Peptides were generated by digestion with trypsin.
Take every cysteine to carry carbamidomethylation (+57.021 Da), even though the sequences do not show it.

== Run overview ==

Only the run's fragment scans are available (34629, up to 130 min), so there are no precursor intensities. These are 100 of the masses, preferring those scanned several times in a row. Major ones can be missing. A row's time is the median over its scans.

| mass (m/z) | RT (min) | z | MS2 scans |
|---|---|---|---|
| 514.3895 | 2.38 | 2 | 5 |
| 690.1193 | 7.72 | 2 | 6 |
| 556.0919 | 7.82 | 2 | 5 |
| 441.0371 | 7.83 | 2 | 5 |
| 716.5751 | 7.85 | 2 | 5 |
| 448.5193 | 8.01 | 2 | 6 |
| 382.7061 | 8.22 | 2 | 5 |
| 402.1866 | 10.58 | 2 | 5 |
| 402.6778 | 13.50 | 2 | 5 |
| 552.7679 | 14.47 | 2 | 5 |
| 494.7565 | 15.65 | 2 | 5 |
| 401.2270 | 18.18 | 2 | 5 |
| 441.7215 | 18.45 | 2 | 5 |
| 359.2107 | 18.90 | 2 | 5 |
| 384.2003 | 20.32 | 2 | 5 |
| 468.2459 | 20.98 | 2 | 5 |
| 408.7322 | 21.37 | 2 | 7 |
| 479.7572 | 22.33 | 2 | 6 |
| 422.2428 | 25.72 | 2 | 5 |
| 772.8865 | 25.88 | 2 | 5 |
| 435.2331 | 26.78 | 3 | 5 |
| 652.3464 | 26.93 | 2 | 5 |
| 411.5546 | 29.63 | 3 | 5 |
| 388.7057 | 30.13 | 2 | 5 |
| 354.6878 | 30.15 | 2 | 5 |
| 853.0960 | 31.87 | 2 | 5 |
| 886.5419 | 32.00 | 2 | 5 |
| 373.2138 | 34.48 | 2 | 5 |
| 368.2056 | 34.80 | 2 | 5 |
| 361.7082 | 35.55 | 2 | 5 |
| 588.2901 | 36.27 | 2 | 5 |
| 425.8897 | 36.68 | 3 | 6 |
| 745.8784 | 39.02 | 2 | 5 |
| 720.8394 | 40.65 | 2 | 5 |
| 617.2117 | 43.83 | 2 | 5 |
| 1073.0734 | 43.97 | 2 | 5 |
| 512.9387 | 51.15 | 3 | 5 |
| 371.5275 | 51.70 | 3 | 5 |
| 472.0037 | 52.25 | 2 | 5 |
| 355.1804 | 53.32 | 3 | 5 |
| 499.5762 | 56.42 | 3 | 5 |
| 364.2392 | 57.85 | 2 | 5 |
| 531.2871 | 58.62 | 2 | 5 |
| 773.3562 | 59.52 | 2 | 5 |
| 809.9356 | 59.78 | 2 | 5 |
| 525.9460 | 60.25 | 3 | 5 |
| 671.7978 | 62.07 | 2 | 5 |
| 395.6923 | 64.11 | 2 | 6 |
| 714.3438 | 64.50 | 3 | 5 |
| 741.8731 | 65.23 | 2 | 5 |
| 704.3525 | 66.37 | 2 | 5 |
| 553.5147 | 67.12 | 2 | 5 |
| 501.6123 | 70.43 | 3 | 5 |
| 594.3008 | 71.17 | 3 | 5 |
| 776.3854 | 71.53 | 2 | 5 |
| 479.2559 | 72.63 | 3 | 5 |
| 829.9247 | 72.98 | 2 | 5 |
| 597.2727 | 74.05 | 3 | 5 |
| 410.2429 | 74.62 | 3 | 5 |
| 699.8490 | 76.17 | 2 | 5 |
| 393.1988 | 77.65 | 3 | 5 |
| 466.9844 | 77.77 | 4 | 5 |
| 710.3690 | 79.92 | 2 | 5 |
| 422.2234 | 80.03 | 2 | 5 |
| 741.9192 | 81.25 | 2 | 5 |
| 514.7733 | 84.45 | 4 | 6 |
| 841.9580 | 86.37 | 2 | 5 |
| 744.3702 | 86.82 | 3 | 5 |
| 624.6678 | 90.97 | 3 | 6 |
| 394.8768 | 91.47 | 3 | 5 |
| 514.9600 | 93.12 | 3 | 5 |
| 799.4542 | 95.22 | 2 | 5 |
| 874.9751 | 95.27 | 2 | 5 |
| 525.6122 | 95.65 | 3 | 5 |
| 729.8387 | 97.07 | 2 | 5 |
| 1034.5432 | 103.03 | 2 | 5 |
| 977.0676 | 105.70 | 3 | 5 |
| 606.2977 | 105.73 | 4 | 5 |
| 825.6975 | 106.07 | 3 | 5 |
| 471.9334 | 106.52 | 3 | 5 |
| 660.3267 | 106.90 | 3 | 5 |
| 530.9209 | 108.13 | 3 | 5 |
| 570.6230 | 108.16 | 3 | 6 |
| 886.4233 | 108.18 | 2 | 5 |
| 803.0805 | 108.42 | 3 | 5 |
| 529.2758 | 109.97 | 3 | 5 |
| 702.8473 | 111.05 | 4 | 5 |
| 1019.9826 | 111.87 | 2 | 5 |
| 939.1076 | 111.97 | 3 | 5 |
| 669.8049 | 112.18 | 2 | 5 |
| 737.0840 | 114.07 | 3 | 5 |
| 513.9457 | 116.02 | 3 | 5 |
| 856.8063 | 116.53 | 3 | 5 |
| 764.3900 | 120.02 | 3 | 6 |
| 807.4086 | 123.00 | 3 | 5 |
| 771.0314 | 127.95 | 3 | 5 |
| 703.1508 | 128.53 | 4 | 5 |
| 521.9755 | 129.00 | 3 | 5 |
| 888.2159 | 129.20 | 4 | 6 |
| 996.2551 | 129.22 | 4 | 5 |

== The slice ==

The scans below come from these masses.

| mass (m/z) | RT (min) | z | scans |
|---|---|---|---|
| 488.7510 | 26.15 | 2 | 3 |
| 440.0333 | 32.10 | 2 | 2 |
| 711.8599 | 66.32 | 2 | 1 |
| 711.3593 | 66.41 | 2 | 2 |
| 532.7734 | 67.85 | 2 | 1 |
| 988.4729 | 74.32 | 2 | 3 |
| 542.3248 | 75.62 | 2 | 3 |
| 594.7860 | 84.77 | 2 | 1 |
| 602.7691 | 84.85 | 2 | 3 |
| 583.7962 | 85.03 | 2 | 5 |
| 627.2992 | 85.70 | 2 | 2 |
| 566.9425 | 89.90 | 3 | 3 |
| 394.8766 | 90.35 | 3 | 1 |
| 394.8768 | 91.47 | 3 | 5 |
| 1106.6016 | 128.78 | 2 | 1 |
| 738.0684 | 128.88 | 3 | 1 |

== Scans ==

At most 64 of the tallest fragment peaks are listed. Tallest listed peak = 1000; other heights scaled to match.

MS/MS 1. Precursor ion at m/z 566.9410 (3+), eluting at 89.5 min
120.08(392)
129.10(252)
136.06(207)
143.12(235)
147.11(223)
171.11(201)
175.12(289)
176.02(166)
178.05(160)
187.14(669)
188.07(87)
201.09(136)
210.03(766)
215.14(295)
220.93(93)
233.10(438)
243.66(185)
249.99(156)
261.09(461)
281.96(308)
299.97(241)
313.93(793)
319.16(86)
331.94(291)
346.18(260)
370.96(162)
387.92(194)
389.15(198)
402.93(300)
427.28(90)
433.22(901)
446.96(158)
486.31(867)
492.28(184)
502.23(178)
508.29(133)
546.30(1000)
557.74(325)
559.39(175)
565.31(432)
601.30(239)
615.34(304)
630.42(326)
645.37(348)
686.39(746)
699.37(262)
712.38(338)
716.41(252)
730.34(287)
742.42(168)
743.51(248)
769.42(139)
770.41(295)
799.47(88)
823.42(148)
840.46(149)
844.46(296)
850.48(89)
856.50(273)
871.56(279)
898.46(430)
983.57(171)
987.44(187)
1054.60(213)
Fragment ions: {"175.12": "y1 +R", "508.29": "y4 +GLY", "565.31": "y5 +G", "712.38": "y6 +F", "502.23": "b4", "601.30": "b5 +V", "730.34": "b6 +E", "987.44": "b8 +EQ", "823.42": "y7-NH3", "120.08": "imm. F"}
Putative IDs: {"SREEVEEQFGGLYR": "very likely, 90%"}

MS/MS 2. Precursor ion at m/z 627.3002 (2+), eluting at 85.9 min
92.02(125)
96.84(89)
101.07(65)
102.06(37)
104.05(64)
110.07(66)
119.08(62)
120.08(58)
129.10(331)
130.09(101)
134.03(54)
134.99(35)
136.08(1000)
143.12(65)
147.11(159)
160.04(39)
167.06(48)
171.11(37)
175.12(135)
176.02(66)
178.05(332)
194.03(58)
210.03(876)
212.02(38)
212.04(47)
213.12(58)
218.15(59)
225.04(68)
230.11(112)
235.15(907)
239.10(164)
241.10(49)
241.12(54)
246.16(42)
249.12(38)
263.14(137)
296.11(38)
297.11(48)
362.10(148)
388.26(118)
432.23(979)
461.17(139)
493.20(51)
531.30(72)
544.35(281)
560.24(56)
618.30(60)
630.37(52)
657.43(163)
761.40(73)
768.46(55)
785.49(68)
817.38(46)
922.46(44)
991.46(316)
Fragment ions: {"147.11": "y1 +K", "432.23": "y4 +PGM", "531.30": "y5 +V", "630.37": "y6 +V", "761.40": "y7 +M", "991.46": "y9 +DD", "263.14": "b2 +YV", "493.20": "b4 +DD", "129.10": "y1-H2O", "130.09": "y1-NH3", "235.15": "a2", "618.30": "p-H2O++", "362.10": "internal-DDM", "461.17": "internal-VDDM", "104.05": "imm. M", "136.08": "imm. Y"}
Putative IDs: {"YVDDMVVPGMK": "near certain, 99%"}

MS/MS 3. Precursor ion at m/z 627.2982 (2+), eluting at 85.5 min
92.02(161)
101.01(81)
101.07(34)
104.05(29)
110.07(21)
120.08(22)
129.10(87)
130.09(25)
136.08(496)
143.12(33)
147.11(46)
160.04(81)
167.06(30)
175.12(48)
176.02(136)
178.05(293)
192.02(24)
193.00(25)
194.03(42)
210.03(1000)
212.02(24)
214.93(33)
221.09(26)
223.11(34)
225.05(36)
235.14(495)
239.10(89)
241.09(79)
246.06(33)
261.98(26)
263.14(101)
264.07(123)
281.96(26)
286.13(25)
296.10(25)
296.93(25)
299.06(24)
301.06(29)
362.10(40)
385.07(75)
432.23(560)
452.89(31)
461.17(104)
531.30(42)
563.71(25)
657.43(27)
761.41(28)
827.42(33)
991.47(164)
The same precursor as scan 2 and at about the same time. Recurring here: scan 2's b2, y1, y4, y5, y7 and y9.
Fragment ions: {"147.11": "y1 +K", "432.23": "y4 +PGM", "531.30": "y5 +V", "761.41": "y7 +MV", "991.47": "y9 +DD", "263.14": "b2 +YV", "129.10": "y1-H2O", "130.09": "y1-NH3", "235.14": "a2", "362.10": "internal-DDM", "461.17": "internal-VDDM", "104.05": "imm. M", "136.08": "imm. Y"}
Putative IDs: {"YVDDMVVPGMK": "near certain, 99%"}

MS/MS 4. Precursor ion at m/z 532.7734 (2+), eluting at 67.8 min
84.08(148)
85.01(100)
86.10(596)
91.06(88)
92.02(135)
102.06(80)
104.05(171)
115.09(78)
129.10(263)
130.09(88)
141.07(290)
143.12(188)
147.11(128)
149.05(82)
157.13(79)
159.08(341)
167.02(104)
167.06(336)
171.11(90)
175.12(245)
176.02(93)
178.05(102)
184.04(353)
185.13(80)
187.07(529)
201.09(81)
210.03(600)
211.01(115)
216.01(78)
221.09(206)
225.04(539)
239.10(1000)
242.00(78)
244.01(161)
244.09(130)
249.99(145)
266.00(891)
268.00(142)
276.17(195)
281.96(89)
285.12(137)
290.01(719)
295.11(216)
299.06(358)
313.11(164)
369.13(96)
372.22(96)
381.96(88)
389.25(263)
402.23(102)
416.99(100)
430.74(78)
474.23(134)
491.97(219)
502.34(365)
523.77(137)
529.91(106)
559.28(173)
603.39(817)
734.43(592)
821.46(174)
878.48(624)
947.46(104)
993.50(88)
Fragment ions: {"175.12": "y1 +R", "276.17": "y2 +T", "389.25": "y3 +L", "502.34": "y4 +L", "603.39": "y5 +T", "734.43": "y6 +M", "821.46": "y7 +S", "878.48": "y8 +G", "993.50": "y9 +D", "187.07": "b2 +AD", "244.09": "b3 +G", "372.22": "y3-NH3", "402.23": "y7-H2O++", "430.74": "y8-H2O++", "313.11": "b4-H2O", "159.08": "a2", "523.77": "p-H2O++", "86.10": "imm. L/I", "104.05": "imm. M"}
Putative IDs: {"ADGSMTLLTR": "near certain, 99%"}

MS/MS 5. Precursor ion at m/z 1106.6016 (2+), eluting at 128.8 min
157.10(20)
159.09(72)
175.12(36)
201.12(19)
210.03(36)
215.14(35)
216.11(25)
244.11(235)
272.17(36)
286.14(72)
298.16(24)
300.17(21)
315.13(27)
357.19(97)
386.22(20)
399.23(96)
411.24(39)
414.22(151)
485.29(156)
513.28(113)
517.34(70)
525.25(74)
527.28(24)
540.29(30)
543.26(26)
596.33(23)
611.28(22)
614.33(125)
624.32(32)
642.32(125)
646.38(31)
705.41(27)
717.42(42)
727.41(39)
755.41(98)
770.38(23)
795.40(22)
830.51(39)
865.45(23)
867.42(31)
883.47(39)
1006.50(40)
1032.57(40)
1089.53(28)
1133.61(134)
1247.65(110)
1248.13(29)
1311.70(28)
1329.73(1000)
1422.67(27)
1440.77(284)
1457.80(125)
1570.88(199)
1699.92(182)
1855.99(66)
Fragment ions: {"517.34": "y5", "646.38": "y6 +E", "717.42": "y7 +A", "830.51": "y8 +I", "1032.57": "y10 +SD", "1133.61": "y11 +T", "1329.73": "y13 +PV", "1457.80": "y14 +Q", "1570.88": "y15 +I", "1699.92": "y16 +E", "244.11": "b2 +GW", "357.19": "b3 +L", "414.22": "b4 +G", "513.28": "b5 +V", "642.32": "b6 +E", "755.41": "b7 +I", "883.47": "b8 +Q", "1440.77": "y14-NH3", "624.32": "b6-H2O", "865.45": "b8-H2O", "216.11": "a2", "386.22": "a4", "485.29": "a5", "614.33": "a6", "157.10": "internal-GV", "286.14": "internal-GVE", "300.17": "internal-WL", "399.23": "internal-LGVE", "159.09": "imm. W"}
Putative IDs: {"GWLGVEIQPVTSDIAESLGLK": "near certain, 99%"}

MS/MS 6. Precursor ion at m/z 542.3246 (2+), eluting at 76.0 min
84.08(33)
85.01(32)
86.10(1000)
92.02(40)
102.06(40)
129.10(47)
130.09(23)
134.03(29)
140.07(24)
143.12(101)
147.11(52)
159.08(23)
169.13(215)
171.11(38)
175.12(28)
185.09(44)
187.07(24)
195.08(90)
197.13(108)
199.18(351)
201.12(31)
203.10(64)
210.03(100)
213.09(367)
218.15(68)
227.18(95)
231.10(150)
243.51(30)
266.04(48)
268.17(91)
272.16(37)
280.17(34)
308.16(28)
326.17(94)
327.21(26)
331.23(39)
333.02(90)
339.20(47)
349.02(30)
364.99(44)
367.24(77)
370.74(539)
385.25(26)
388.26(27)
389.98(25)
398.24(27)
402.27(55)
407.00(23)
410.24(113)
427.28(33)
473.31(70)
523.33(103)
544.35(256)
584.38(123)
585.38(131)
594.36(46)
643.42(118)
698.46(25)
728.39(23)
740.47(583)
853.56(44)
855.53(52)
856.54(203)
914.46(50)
Fragment ions: {"147.11": "y1 +K", "218.15": "y2 +A", "331.23": "y3 +L", "402.27": "y4 +A", "473.31": "y5 +A", "544.35": "y6 +A", "643.42": "y7 +V", "740.47": "y8 +P", "370.74": "y8++", "853.56": "y9 +L", "427.28": "y9++", "231.10": "b2 +ET", "129.10": "y1-H2O", "130.09": "y1-NH3", "201.12": "y2-NH3", "385.25": "y4-NH3", "213.09": "b2-H2O", "326.17": "b3-H2O", "102.06": "a1", "203.10": "a2", "143.12": "internal-VA-CO", "169.13": "internal-PV-CO", "171.11": "internal-VA", "197.13": "internal-PV", "268.17": "internal-PVA", "339.20": "internal-PVAA", "410.24": "internal-PVAAA", "523.33": "internal-PVAAAL", "84.08": "imm. K-NH3", "86.10": "imm. L/I"}
Putative IDs: {"ETLPVAAALAK": "near certain, 99%"}

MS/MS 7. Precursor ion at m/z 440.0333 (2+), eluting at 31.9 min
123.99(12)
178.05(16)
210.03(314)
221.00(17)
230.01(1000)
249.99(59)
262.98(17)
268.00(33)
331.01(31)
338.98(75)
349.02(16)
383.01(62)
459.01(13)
Fragment ions: none
Putative IDs: unknown

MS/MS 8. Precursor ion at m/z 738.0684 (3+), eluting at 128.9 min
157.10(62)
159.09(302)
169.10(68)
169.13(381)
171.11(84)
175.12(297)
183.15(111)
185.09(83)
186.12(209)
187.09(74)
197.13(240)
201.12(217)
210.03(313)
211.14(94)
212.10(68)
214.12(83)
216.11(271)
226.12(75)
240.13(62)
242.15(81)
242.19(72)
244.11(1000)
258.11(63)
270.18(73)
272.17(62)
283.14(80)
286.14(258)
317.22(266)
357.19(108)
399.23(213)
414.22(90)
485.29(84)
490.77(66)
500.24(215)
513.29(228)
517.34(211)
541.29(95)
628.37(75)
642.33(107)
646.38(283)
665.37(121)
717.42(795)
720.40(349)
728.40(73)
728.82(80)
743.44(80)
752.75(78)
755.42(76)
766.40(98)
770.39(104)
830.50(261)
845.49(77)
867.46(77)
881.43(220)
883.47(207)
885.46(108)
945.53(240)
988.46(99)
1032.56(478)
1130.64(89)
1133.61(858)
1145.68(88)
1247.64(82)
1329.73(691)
The same neutral mass as scan 5, at another charge and at about the same time. Shared peaks include scan 5's b8, y5, y6, y7, y8, y10, y11 and y13.
Fragment ions: {"317.22": "y3 +GLK", "517.34": "y5 +SL", "646.38": "y6 +E", "717.42": "y7 +A", "830.50": "y8 +I", "945.53": "y9 +D", "1032.56": "y10 +S", "1133.61": "y11 +T", "1329.73": "y13 +PV", "665.37": "y13++", "244.11": "b2 +GW", "357.19": "b3 +L", "414.22": "b4 +G", "513.29": "b5 +V", "642.33": "b6 +E", "883.47": "b8 +IQ", "242.19": "y2-H2O", "628.37": "y6-H2O", "720.40": "y14-H2O++", "216.11": "a2", "485.29": "a5", "157.10": "internal-GV", "169.13": "internal-PV-CO", "171.11": "internal-LG", "197.13": "internal-PV", "201.12": "internal-VT", "226.12": "internal-QP", "242.15": "internal-IQ", "270.18": "internal-LGV", "286.14": "internal-GVE", "399.23": "internal-LGVE", "500.24": "internal-PVTSD", "159.09": "imm. W"}
Putative IDs: {"GWLGVEIQPVTSDIAESLGLK": "near certain, 99%"}

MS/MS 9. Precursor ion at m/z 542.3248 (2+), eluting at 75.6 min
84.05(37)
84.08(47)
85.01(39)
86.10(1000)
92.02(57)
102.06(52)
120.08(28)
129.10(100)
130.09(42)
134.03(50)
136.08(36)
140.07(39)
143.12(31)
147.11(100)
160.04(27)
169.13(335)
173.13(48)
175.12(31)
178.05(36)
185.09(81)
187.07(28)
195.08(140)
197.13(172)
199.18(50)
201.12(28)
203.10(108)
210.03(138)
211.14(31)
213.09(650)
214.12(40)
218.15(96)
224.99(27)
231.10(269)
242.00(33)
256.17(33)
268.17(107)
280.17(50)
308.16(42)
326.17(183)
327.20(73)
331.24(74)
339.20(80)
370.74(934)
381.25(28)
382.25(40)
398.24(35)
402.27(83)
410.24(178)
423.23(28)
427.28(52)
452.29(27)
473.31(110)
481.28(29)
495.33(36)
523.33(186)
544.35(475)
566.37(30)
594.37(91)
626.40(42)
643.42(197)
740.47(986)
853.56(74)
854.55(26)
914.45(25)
The same precursor as scan 6 and at about the same time. Recurring here: scan 6's y4, y5, y6, y7, y8, y8++, y9 and y9++.
Fragment ions: {"147.11": "y1 +K", "218.15": "y2 +A", "331.24": "y3 +L", "402.27": "y4 +A", "473.31": "y5 +A", "544.35": "y6 +A", "643.42": "y7 +V", "740.47": "y8 +P", "370.74": "y8++", "853.56": "y9 +L", "427.28": "y9++", "231.10": "b2 +ET", "129.10": "y1-H2O", "130.09": "y1-NH3", "201.12": "y2-NH3", "213.09": "b2-H2O", "326.17": "b3-H2O", "423.23": "b4-H2O", "102.06": "a1", "203.10": "a2", "169.13": "internal-PV-CO", "197.13": "internal-PV", "211.14": "internal-LP", "214.12": "internal-AAA", "256.17": "internal-AAL", "268.17": "internal-PVA", "327.20": "internal-AAAL", "339.20": "internal-PVAA", "381.25": "internal-LPVA", "410.24": "internal-PVAAA", "523.33": "internal-PVAAAL", "84.05": "imm. E-H2O", "84.08": "imm. K-NH3", "86.10": "imm. L/I"}
Putative IDs: {"ETLPVAAALAK": "near certain, 99%"}

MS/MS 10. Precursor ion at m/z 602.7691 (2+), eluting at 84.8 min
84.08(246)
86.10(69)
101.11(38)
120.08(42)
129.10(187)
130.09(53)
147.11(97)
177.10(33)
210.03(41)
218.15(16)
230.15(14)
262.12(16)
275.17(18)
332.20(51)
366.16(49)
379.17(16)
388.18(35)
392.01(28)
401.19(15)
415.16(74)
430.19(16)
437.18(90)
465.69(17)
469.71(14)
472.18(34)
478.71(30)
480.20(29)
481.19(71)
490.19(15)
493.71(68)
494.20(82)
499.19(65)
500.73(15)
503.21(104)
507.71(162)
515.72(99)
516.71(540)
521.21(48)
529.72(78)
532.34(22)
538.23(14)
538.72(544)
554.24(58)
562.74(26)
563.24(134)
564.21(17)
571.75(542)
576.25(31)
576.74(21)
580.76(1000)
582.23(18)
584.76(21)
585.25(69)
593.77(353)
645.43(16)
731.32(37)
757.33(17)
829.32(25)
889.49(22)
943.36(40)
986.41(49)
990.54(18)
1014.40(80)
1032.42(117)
Fragment ions: {"147.11": "y1 +K", "218.15": "y2 +A", "275.17": "y3 +G", "332.20": "y4 +G", "582.23": "y6 +PD[Cation:Ca]", "500.73": "y10++", "262.12": "b3 +GFG", "129.10": "y1-H2O", "130.09": "y1-NH3", "564.21": "y6-H2O", "177.10": "a2", "593.77": "p-H2O++", "84.08": "imm. K-NH3", "86.10": "imm. L/I", "101.11": "imm. K", "120.08": "imm. F"}
Putative IDs: {"GFGFITPDGGAK, carrying a calcium ion in place of two protons (+37.947 Da) at an undetermined site": "toss-up, 40%"}

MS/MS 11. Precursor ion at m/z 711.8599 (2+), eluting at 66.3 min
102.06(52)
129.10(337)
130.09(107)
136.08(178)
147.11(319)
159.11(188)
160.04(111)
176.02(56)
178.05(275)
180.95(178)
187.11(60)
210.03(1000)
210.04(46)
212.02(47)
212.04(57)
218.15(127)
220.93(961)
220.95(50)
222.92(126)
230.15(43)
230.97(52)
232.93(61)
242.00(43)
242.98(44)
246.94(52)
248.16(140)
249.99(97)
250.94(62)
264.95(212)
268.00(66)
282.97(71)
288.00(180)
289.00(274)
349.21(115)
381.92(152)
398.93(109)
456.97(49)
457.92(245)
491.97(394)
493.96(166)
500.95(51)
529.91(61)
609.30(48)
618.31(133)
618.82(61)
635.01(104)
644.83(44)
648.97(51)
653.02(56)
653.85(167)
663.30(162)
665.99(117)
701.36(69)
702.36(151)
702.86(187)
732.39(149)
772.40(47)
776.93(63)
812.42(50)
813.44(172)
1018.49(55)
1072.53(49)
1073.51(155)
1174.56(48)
Fragment ions: {"147.11": "y1 +K", "218.15": "y2 +A", "701.36": "y6", "772.40": "y7 +A", "618.31": "y11++", "187.11": "b2 +SV", "1018.49": "b10", "129.10": "y1-H2O", "130.09": "y1-NH3", "609.30": "y11-H2O++", "159.11": "a2", "702.36": "p-H2O++", "702.86": "p-NH3++", "102.06": "imm. E", "136.08": "imm. Y"}
Putative IDs: {"SVYGDKAPEAWAK as its M+1 isotope": "very likely, 85%"}

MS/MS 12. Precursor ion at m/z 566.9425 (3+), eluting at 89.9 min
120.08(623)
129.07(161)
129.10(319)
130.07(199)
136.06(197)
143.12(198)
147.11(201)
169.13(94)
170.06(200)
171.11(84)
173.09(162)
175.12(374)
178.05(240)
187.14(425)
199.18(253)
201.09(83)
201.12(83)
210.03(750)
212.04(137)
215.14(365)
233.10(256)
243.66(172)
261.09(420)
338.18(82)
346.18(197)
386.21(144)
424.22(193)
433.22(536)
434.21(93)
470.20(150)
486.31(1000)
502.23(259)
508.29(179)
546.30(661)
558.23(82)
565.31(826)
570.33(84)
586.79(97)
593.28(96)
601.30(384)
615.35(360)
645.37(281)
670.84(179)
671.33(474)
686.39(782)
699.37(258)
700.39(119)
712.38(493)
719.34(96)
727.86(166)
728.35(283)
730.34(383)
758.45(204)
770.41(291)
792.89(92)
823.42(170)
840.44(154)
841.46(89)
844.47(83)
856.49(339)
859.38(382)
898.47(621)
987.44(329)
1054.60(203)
Same precursor as scan 1 and at about the same time. The peaks in common include scan 1's b4, b5, b6, b8, y1, y4, y5 and y6.
Fragment ions: {"175.12": "y1 +R", "338.18": "y2 +Y", "508.29": "y4 +GL", "565.31": "y5 +G", "712.38": "y6 +F", "840.44": "y7 +Q", "728.35": "y12++", "502.23": "b4", "601.30": "b5 +V", "730.34": "b6 +E", "859.38": "b7 +E", "987.44": "b8 +Q", "823.42": "y7-NH3", "719.34": "y12-H2O++", "120.08": "imm. F"}
Putative IDs: {"SREEVEEQFGGLYR": "near certain, 99%"}
Likely also present: KALDAAEAAGLAEPLTR/3 at m/z 566.31, with y4 486.31, b6 570.33, y5 615.35, y6 686.39, b7 699.37, b8 770.41, y8 856.49, b10 898.47

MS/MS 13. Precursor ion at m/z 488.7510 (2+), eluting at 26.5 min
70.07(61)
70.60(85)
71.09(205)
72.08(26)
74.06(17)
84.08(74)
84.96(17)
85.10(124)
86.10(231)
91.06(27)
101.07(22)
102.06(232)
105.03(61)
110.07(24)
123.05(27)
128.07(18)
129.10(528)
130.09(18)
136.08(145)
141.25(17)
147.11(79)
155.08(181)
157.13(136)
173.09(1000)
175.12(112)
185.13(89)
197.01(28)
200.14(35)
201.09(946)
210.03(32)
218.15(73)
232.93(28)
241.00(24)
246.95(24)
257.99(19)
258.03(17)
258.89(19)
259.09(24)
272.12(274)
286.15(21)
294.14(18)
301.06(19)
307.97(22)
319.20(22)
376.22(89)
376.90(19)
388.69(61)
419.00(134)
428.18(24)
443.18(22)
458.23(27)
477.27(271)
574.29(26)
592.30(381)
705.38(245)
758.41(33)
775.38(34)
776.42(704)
Fragment ions: {"147.11": "y1 +K", "218.15": "y2 +A", "319.20": "y3 +T", "376.22": "y4 +G", "477.27": "y5 +T", "592.30": "y6 +D", "705.38": "y7 +L", "776.42": "y8 +A", "201.09": "b2 +AE", "272.12": "b3 +A", "129.10": "y1-H2O", "130.09": "y1-NH3", "200.14": "y2-H2O", "574.29": "y6-H2O", "758.41": "y8-H2O", "173.09": "a2", "157.13": "internal-AL-CO", "185.13": "internal-AL", "74.06": "imm. T", "84.08": "imm. K-NH3", "86.10": "imm. L/I", "102.06": "imm. E"}
Putative IDs: {"AEALDTGTAK": "near certain, 99%"}

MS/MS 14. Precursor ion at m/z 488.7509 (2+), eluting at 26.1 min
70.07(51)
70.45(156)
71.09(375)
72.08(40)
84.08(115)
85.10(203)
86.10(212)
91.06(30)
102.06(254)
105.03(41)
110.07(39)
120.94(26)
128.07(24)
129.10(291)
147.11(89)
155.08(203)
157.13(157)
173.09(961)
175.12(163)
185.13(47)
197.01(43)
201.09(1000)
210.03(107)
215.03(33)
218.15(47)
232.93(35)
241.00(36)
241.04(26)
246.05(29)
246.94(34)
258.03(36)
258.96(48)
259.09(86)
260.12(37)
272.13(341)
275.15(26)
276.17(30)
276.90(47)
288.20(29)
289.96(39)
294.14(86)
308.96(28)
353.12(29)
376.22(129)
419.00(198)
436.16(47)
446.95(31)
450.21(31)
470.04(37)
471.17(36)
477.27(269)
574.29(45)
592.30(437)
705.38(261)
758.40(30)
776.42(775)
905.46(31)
Same precursor as scan 13 and at about the same time. The peaks in common include that scan's b3, y1, y2, y4, y5, y6, y7 and y8.
Fragment ions: {"147.11": "y1 +K", "218.15": "y2 +A", "376.22": "y4 +GT", "477.27": "y5 +T", "592.30": "y6 +D", "705.38": "y7 +L", "776.42": "y8 +A", "905.46": "y9 +E", "201.09": "b2 +AE", "272.13": "b3 +A", "129.10": "y1-H2O", "574.29": "y6-H2O", "173.09": "a2", "157.13": "internal-AL-CO", "185.13": "internal-AL", "260.12": "internal-TGT", "84.08": "imm. K-NH3", "86.10": "imm. L/I", "102.06": "imm. E"}
Putative IDs: {"AEALDTGTAK": "near certain, 99%"}

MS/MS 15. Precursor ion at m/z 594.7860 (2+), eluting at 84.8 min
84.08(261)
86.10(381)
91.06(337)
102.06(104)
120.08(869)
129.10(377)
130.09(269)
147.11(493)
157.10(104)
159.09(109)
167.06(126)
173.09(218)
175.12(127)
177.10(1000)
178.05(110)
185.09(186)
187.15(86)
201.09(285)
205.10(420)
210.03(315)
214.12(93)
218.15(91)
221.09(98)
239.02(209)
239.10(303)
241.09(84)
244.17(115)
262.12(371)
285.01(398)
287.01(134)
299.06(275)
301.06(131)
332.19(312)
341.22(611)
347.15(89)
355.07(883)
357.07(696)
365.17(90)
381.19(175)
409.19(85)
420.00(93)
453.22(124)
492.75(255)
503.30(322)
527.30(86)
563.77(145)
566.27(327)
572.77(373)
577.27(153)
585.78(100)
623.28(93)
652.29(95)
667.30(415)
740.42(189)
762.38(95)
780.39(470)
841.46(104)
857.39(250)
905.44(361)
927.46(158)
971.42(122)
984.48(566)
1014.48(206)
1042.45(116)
Fragment ions: {"147.11": "y1 +K", "218.15": "y2 +A", "332.19": "y4 +GG", "667.30": "y7 +TPD[Cation:Na]", "780.39": "y8 +I", "927.46": "y9 +F", "984.48": "y10 +G", "492.75": "y10++", "205.10": "b2 +GF", "262.12": "b3 +G", "409.19": "b4 +F", "857.39": "b8", "971.42": "b10 +GG", "1042.45": "b11 +A", "129.10": "y1-H2O", "130.09": "y1-NH3", "762.38": "y8-H2O", "177.10": "a2", "381.19": "a4", "585.78": "p-H2O++", "84.08": "imm. K-NH3", "86.10": "imm. L/I", "120.08": "imm. F"}
Putative IDs: {"GFGFITPDGGAK and a sodium ion in place of a proton (+21.982 Da), position not fixed by the fragments": "very likely, 90%"}

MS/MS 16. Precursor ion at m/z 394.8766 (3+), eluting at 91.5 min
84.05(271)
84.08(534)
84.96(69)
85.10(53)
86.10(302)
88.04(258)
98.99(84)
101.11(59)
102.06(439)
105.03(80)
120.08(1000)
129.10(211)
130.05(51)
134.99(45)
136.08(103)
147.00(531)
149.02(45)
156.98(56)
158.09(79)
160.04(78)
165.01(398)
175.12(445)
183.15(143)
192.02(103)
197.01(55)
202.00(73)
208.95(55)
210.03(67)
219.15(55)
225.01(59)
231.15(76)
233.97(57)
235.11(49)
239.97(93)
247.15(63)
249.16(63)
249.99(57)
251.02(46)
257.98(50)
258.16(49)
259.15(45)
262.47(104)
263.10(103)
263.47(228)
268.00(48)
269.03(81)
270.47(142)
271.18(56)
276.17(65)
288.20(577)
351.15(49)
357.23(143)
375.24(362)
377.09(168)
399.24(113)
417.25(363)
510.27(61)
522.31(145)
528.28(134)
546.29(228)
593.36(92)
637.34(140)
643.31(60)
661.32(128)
Fragment ions: {"175.12": "y1 +R", "288.20": "y2 +L", "417.25": "y3 +E", "546.29": "y4 +E", "661.32": "y5 +D", "276.17": "b2 +KF", "375.24": "b3 +V", "522.31": "b4 +F", "637.34": "b5 +D", "158.09": "y1-NH3", "271.18": "y2-NH3", "399.24": "y3-H2O", "528.28": "y4-H2O", "643.31": "y5-H2O", "258.16": "b2-H2O", "259.15": "b2-NH3", "357.23": "b3-H2O", "101.11": "a1", "219.15": "internal-FV-CO", "235.11": "internal-FD-CO", "247.15": "internal-FV", "263.10": "internal-FD", "84.05": "imm. E-H2O", "84.08": "imm. K-NH3", "86.10": "imm. L/I", "88.04": "imm. D", "102.06": "imm. E", "120.08": "imm. F"}
Putative IDs: {"KFVFDEELR": "near certain, 99%"}

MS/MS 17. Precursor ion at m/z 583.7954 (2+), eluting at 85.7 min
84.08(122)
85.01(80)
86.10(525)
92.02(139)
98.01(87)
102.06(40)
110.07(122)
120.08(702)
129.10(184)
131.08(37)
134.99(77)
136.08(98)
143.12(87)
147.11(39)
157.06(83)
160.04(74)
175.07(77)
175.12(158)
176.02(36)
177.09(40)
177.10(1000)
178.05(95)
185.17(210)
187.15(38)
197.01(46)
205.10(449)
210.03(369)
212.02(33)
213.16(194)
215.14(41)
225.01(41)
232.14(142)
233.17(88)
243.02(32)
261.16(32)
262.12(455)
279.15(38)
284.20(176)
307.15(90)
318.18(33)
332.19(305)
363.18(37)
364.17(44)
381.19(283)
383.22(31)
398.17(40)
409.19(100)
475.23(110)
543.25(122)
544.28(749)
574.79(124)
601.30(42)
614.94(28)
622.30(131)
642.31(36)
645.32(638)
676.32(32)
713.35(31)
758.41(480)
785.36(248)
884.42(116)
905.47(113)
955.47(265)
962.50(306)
Relative to scan 15, this peptide measures about 21.98 Da lighter. Recurring here: that scan's b2, b3, b4, y1 and y4. Moved by the same mass: scan 15's y7 to 645.32, y8 to 758.41, y9 to 905.47, y10 to 962.50.
Fragment ions: {"147.11": "y1 +K", "332.19": "y4 +GGA", "544.28": "y6 +PD", "645.32": "y7 +T", "758.41": "y8 +I", "905.47": "y9 +F", "962.50": "y10 +G", "205.10": "b2 +GF", "262.12": "b3 +G", "409.19": "b4 +F", "129.10": "y1-H2O", "177.10": "a2", "381.19": "a4", "574.79": "p-H2O++", "187.15": "internal-IT-CO", "215.14": "internal-IT", "233.17": "internal-FI-CO", "261.16": "internal-FI", "318.18": "internal-GFI", "398.17": "internal-PDGGA", "84.08": "imm. K-NH3", "86.10": "imm. L/I", "120.08": "imm. F"}
Putative IDs: {"GFGFITPDGGAK": "near certain, 99%"}

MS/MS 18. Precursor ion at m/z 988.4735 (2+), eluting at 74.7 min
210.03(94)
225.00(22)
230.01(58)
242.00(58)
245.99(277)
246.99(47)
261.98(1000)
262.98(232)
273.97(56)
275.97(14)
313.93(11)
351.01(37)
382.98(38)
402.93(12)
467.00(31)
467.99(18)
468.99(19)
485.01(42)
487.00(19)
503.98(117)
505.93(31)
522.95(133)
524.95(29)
Fragment ions: none
Putative IDs: not identified

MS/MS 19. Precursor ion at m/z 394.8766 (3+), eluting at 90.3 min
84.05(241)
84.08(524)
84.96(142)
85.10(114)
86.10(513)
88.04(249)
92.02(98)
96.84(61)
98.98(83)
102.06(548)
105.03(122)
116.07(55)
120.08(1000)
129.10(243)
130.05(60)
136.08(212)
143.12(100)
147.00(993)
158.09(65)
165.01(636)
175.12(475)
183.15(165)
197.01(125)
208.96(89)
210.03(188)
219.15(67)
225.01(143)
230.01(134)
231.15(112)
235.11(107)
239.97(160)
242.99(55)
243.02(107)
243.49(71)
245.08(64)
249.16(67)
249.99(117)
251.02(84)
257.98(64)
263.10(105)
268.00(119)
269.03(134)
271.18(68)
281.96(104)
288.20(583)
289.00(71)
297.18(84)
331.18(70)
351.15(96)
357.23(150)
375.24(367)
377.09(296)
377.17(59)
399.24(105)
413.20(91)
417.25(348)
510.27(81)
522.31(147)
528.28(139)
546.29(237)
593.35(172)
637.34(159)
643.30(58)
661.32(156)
The same precursor as scan 16. Shared peaks include that scan's b3, b4, b5, y1, y2, y3, y4 and y5.
Fragment ions: {"175.12": "y1 +R", "288.20": "y2 +L", "417.25": "y3 +E", "546.29": "y4 +E", "661.32": "y5 +D", "375.24": "b3 +KFV", "522.31": "b4 +F", "637.34": "b5 +D", "158.09": "y1-NH3", "271.18": "y2-NH3", "399.24": "y3-H2O", "528.28": "y4-H2O", "643.30": "y5-H2O", "357.23": "b3-H2O", "84.05": "imm. E-H2O", "84.08": "imm. K-NH3", "86.10": "imm. L/I", "88.04": "imm. D", "102.06": "imm. E", "120.08": "imm. F"}
Putative IDs: {"KFVFDEELR": "near certain, 99%"}

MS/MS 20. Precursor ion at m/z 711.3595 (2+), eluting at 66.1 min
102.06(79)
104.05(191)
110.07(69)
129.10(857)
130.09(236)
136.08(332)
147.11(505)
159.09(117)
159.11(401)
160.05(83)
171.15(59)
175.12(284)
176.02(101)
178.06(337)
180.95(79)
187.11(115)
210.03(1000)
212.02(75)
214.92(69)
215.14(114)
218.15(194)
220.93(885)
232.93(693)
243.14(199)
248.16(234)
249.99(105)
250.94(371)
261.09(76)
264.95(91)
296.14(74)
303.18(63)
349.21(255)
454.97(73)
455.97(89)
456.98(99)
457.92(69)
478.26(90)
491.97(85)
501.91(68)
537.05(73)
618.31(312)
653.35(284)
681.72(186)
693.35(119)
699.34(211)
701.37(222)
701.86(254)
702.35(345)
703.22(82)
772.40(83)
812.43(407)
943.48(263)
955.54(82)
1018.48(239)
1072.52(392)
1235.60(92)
Fragment ions: {"147.11": "y1 +K", "248.16": "y2 +T", "349.21": "y3 +T", "478.26": "y4 +E", "653.35": "y11++", "699.34": "b6", "812.43": "b7 +I", "943.48": "b8 +M", "1072.52": "b9 +E", "129.10": "y1-H2O", "130.09": "y1-NH3", "701.86": "p-H2O++", "702.35": "p-NH3++", "102.06": "imm. E", "104.05": "imm. M"}
Putative IDs: {"DRENALIMETTK as its M+1 isotope": "very likely, 90%"}

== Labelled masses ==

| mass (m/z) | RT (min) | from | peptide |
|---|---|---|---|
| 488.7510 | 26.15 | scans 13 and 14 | AEALDTGTAK |
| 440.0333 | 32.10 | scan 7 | no label |
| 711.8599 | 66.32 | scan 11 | SVYGDKAPEAWAK as its M+1 isotope |
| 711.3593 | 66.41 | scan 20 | DRENALIMETTK as its M+1 isotope |
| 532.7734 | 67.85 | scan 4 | ADGSMTLLTR |
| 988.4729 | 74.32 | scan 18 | no label |
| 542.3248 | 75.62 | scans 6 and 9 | ETLPVAAALAK |
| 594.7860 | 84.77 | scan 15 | GFGFITPDGGAK with a sodium ion in place of a proton (+21.982 Da); the site is not settled |
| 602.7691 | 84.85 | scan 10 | GFGFITPDGGAK, carrying a calcium ion in place of two protons (+37.947 Da) at an undetermined site (only a guess) |
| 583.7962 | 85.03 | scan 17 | GFGFITPDGGAK |
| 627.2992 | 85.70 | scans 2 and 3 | YVDDMVVPGMK |
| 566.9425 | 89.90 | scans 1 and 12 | SREEVEEQFGGLYR |
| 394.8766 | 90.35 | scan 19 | KFVFDEELR |
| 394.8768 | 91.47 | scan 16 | KFVFDEELR |
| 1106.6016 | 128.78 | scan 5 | GWLGVEIQPVTSDIAESLGLK |
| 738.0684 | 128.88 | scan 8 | GWLGVEIQPVTSDIAESLGLK |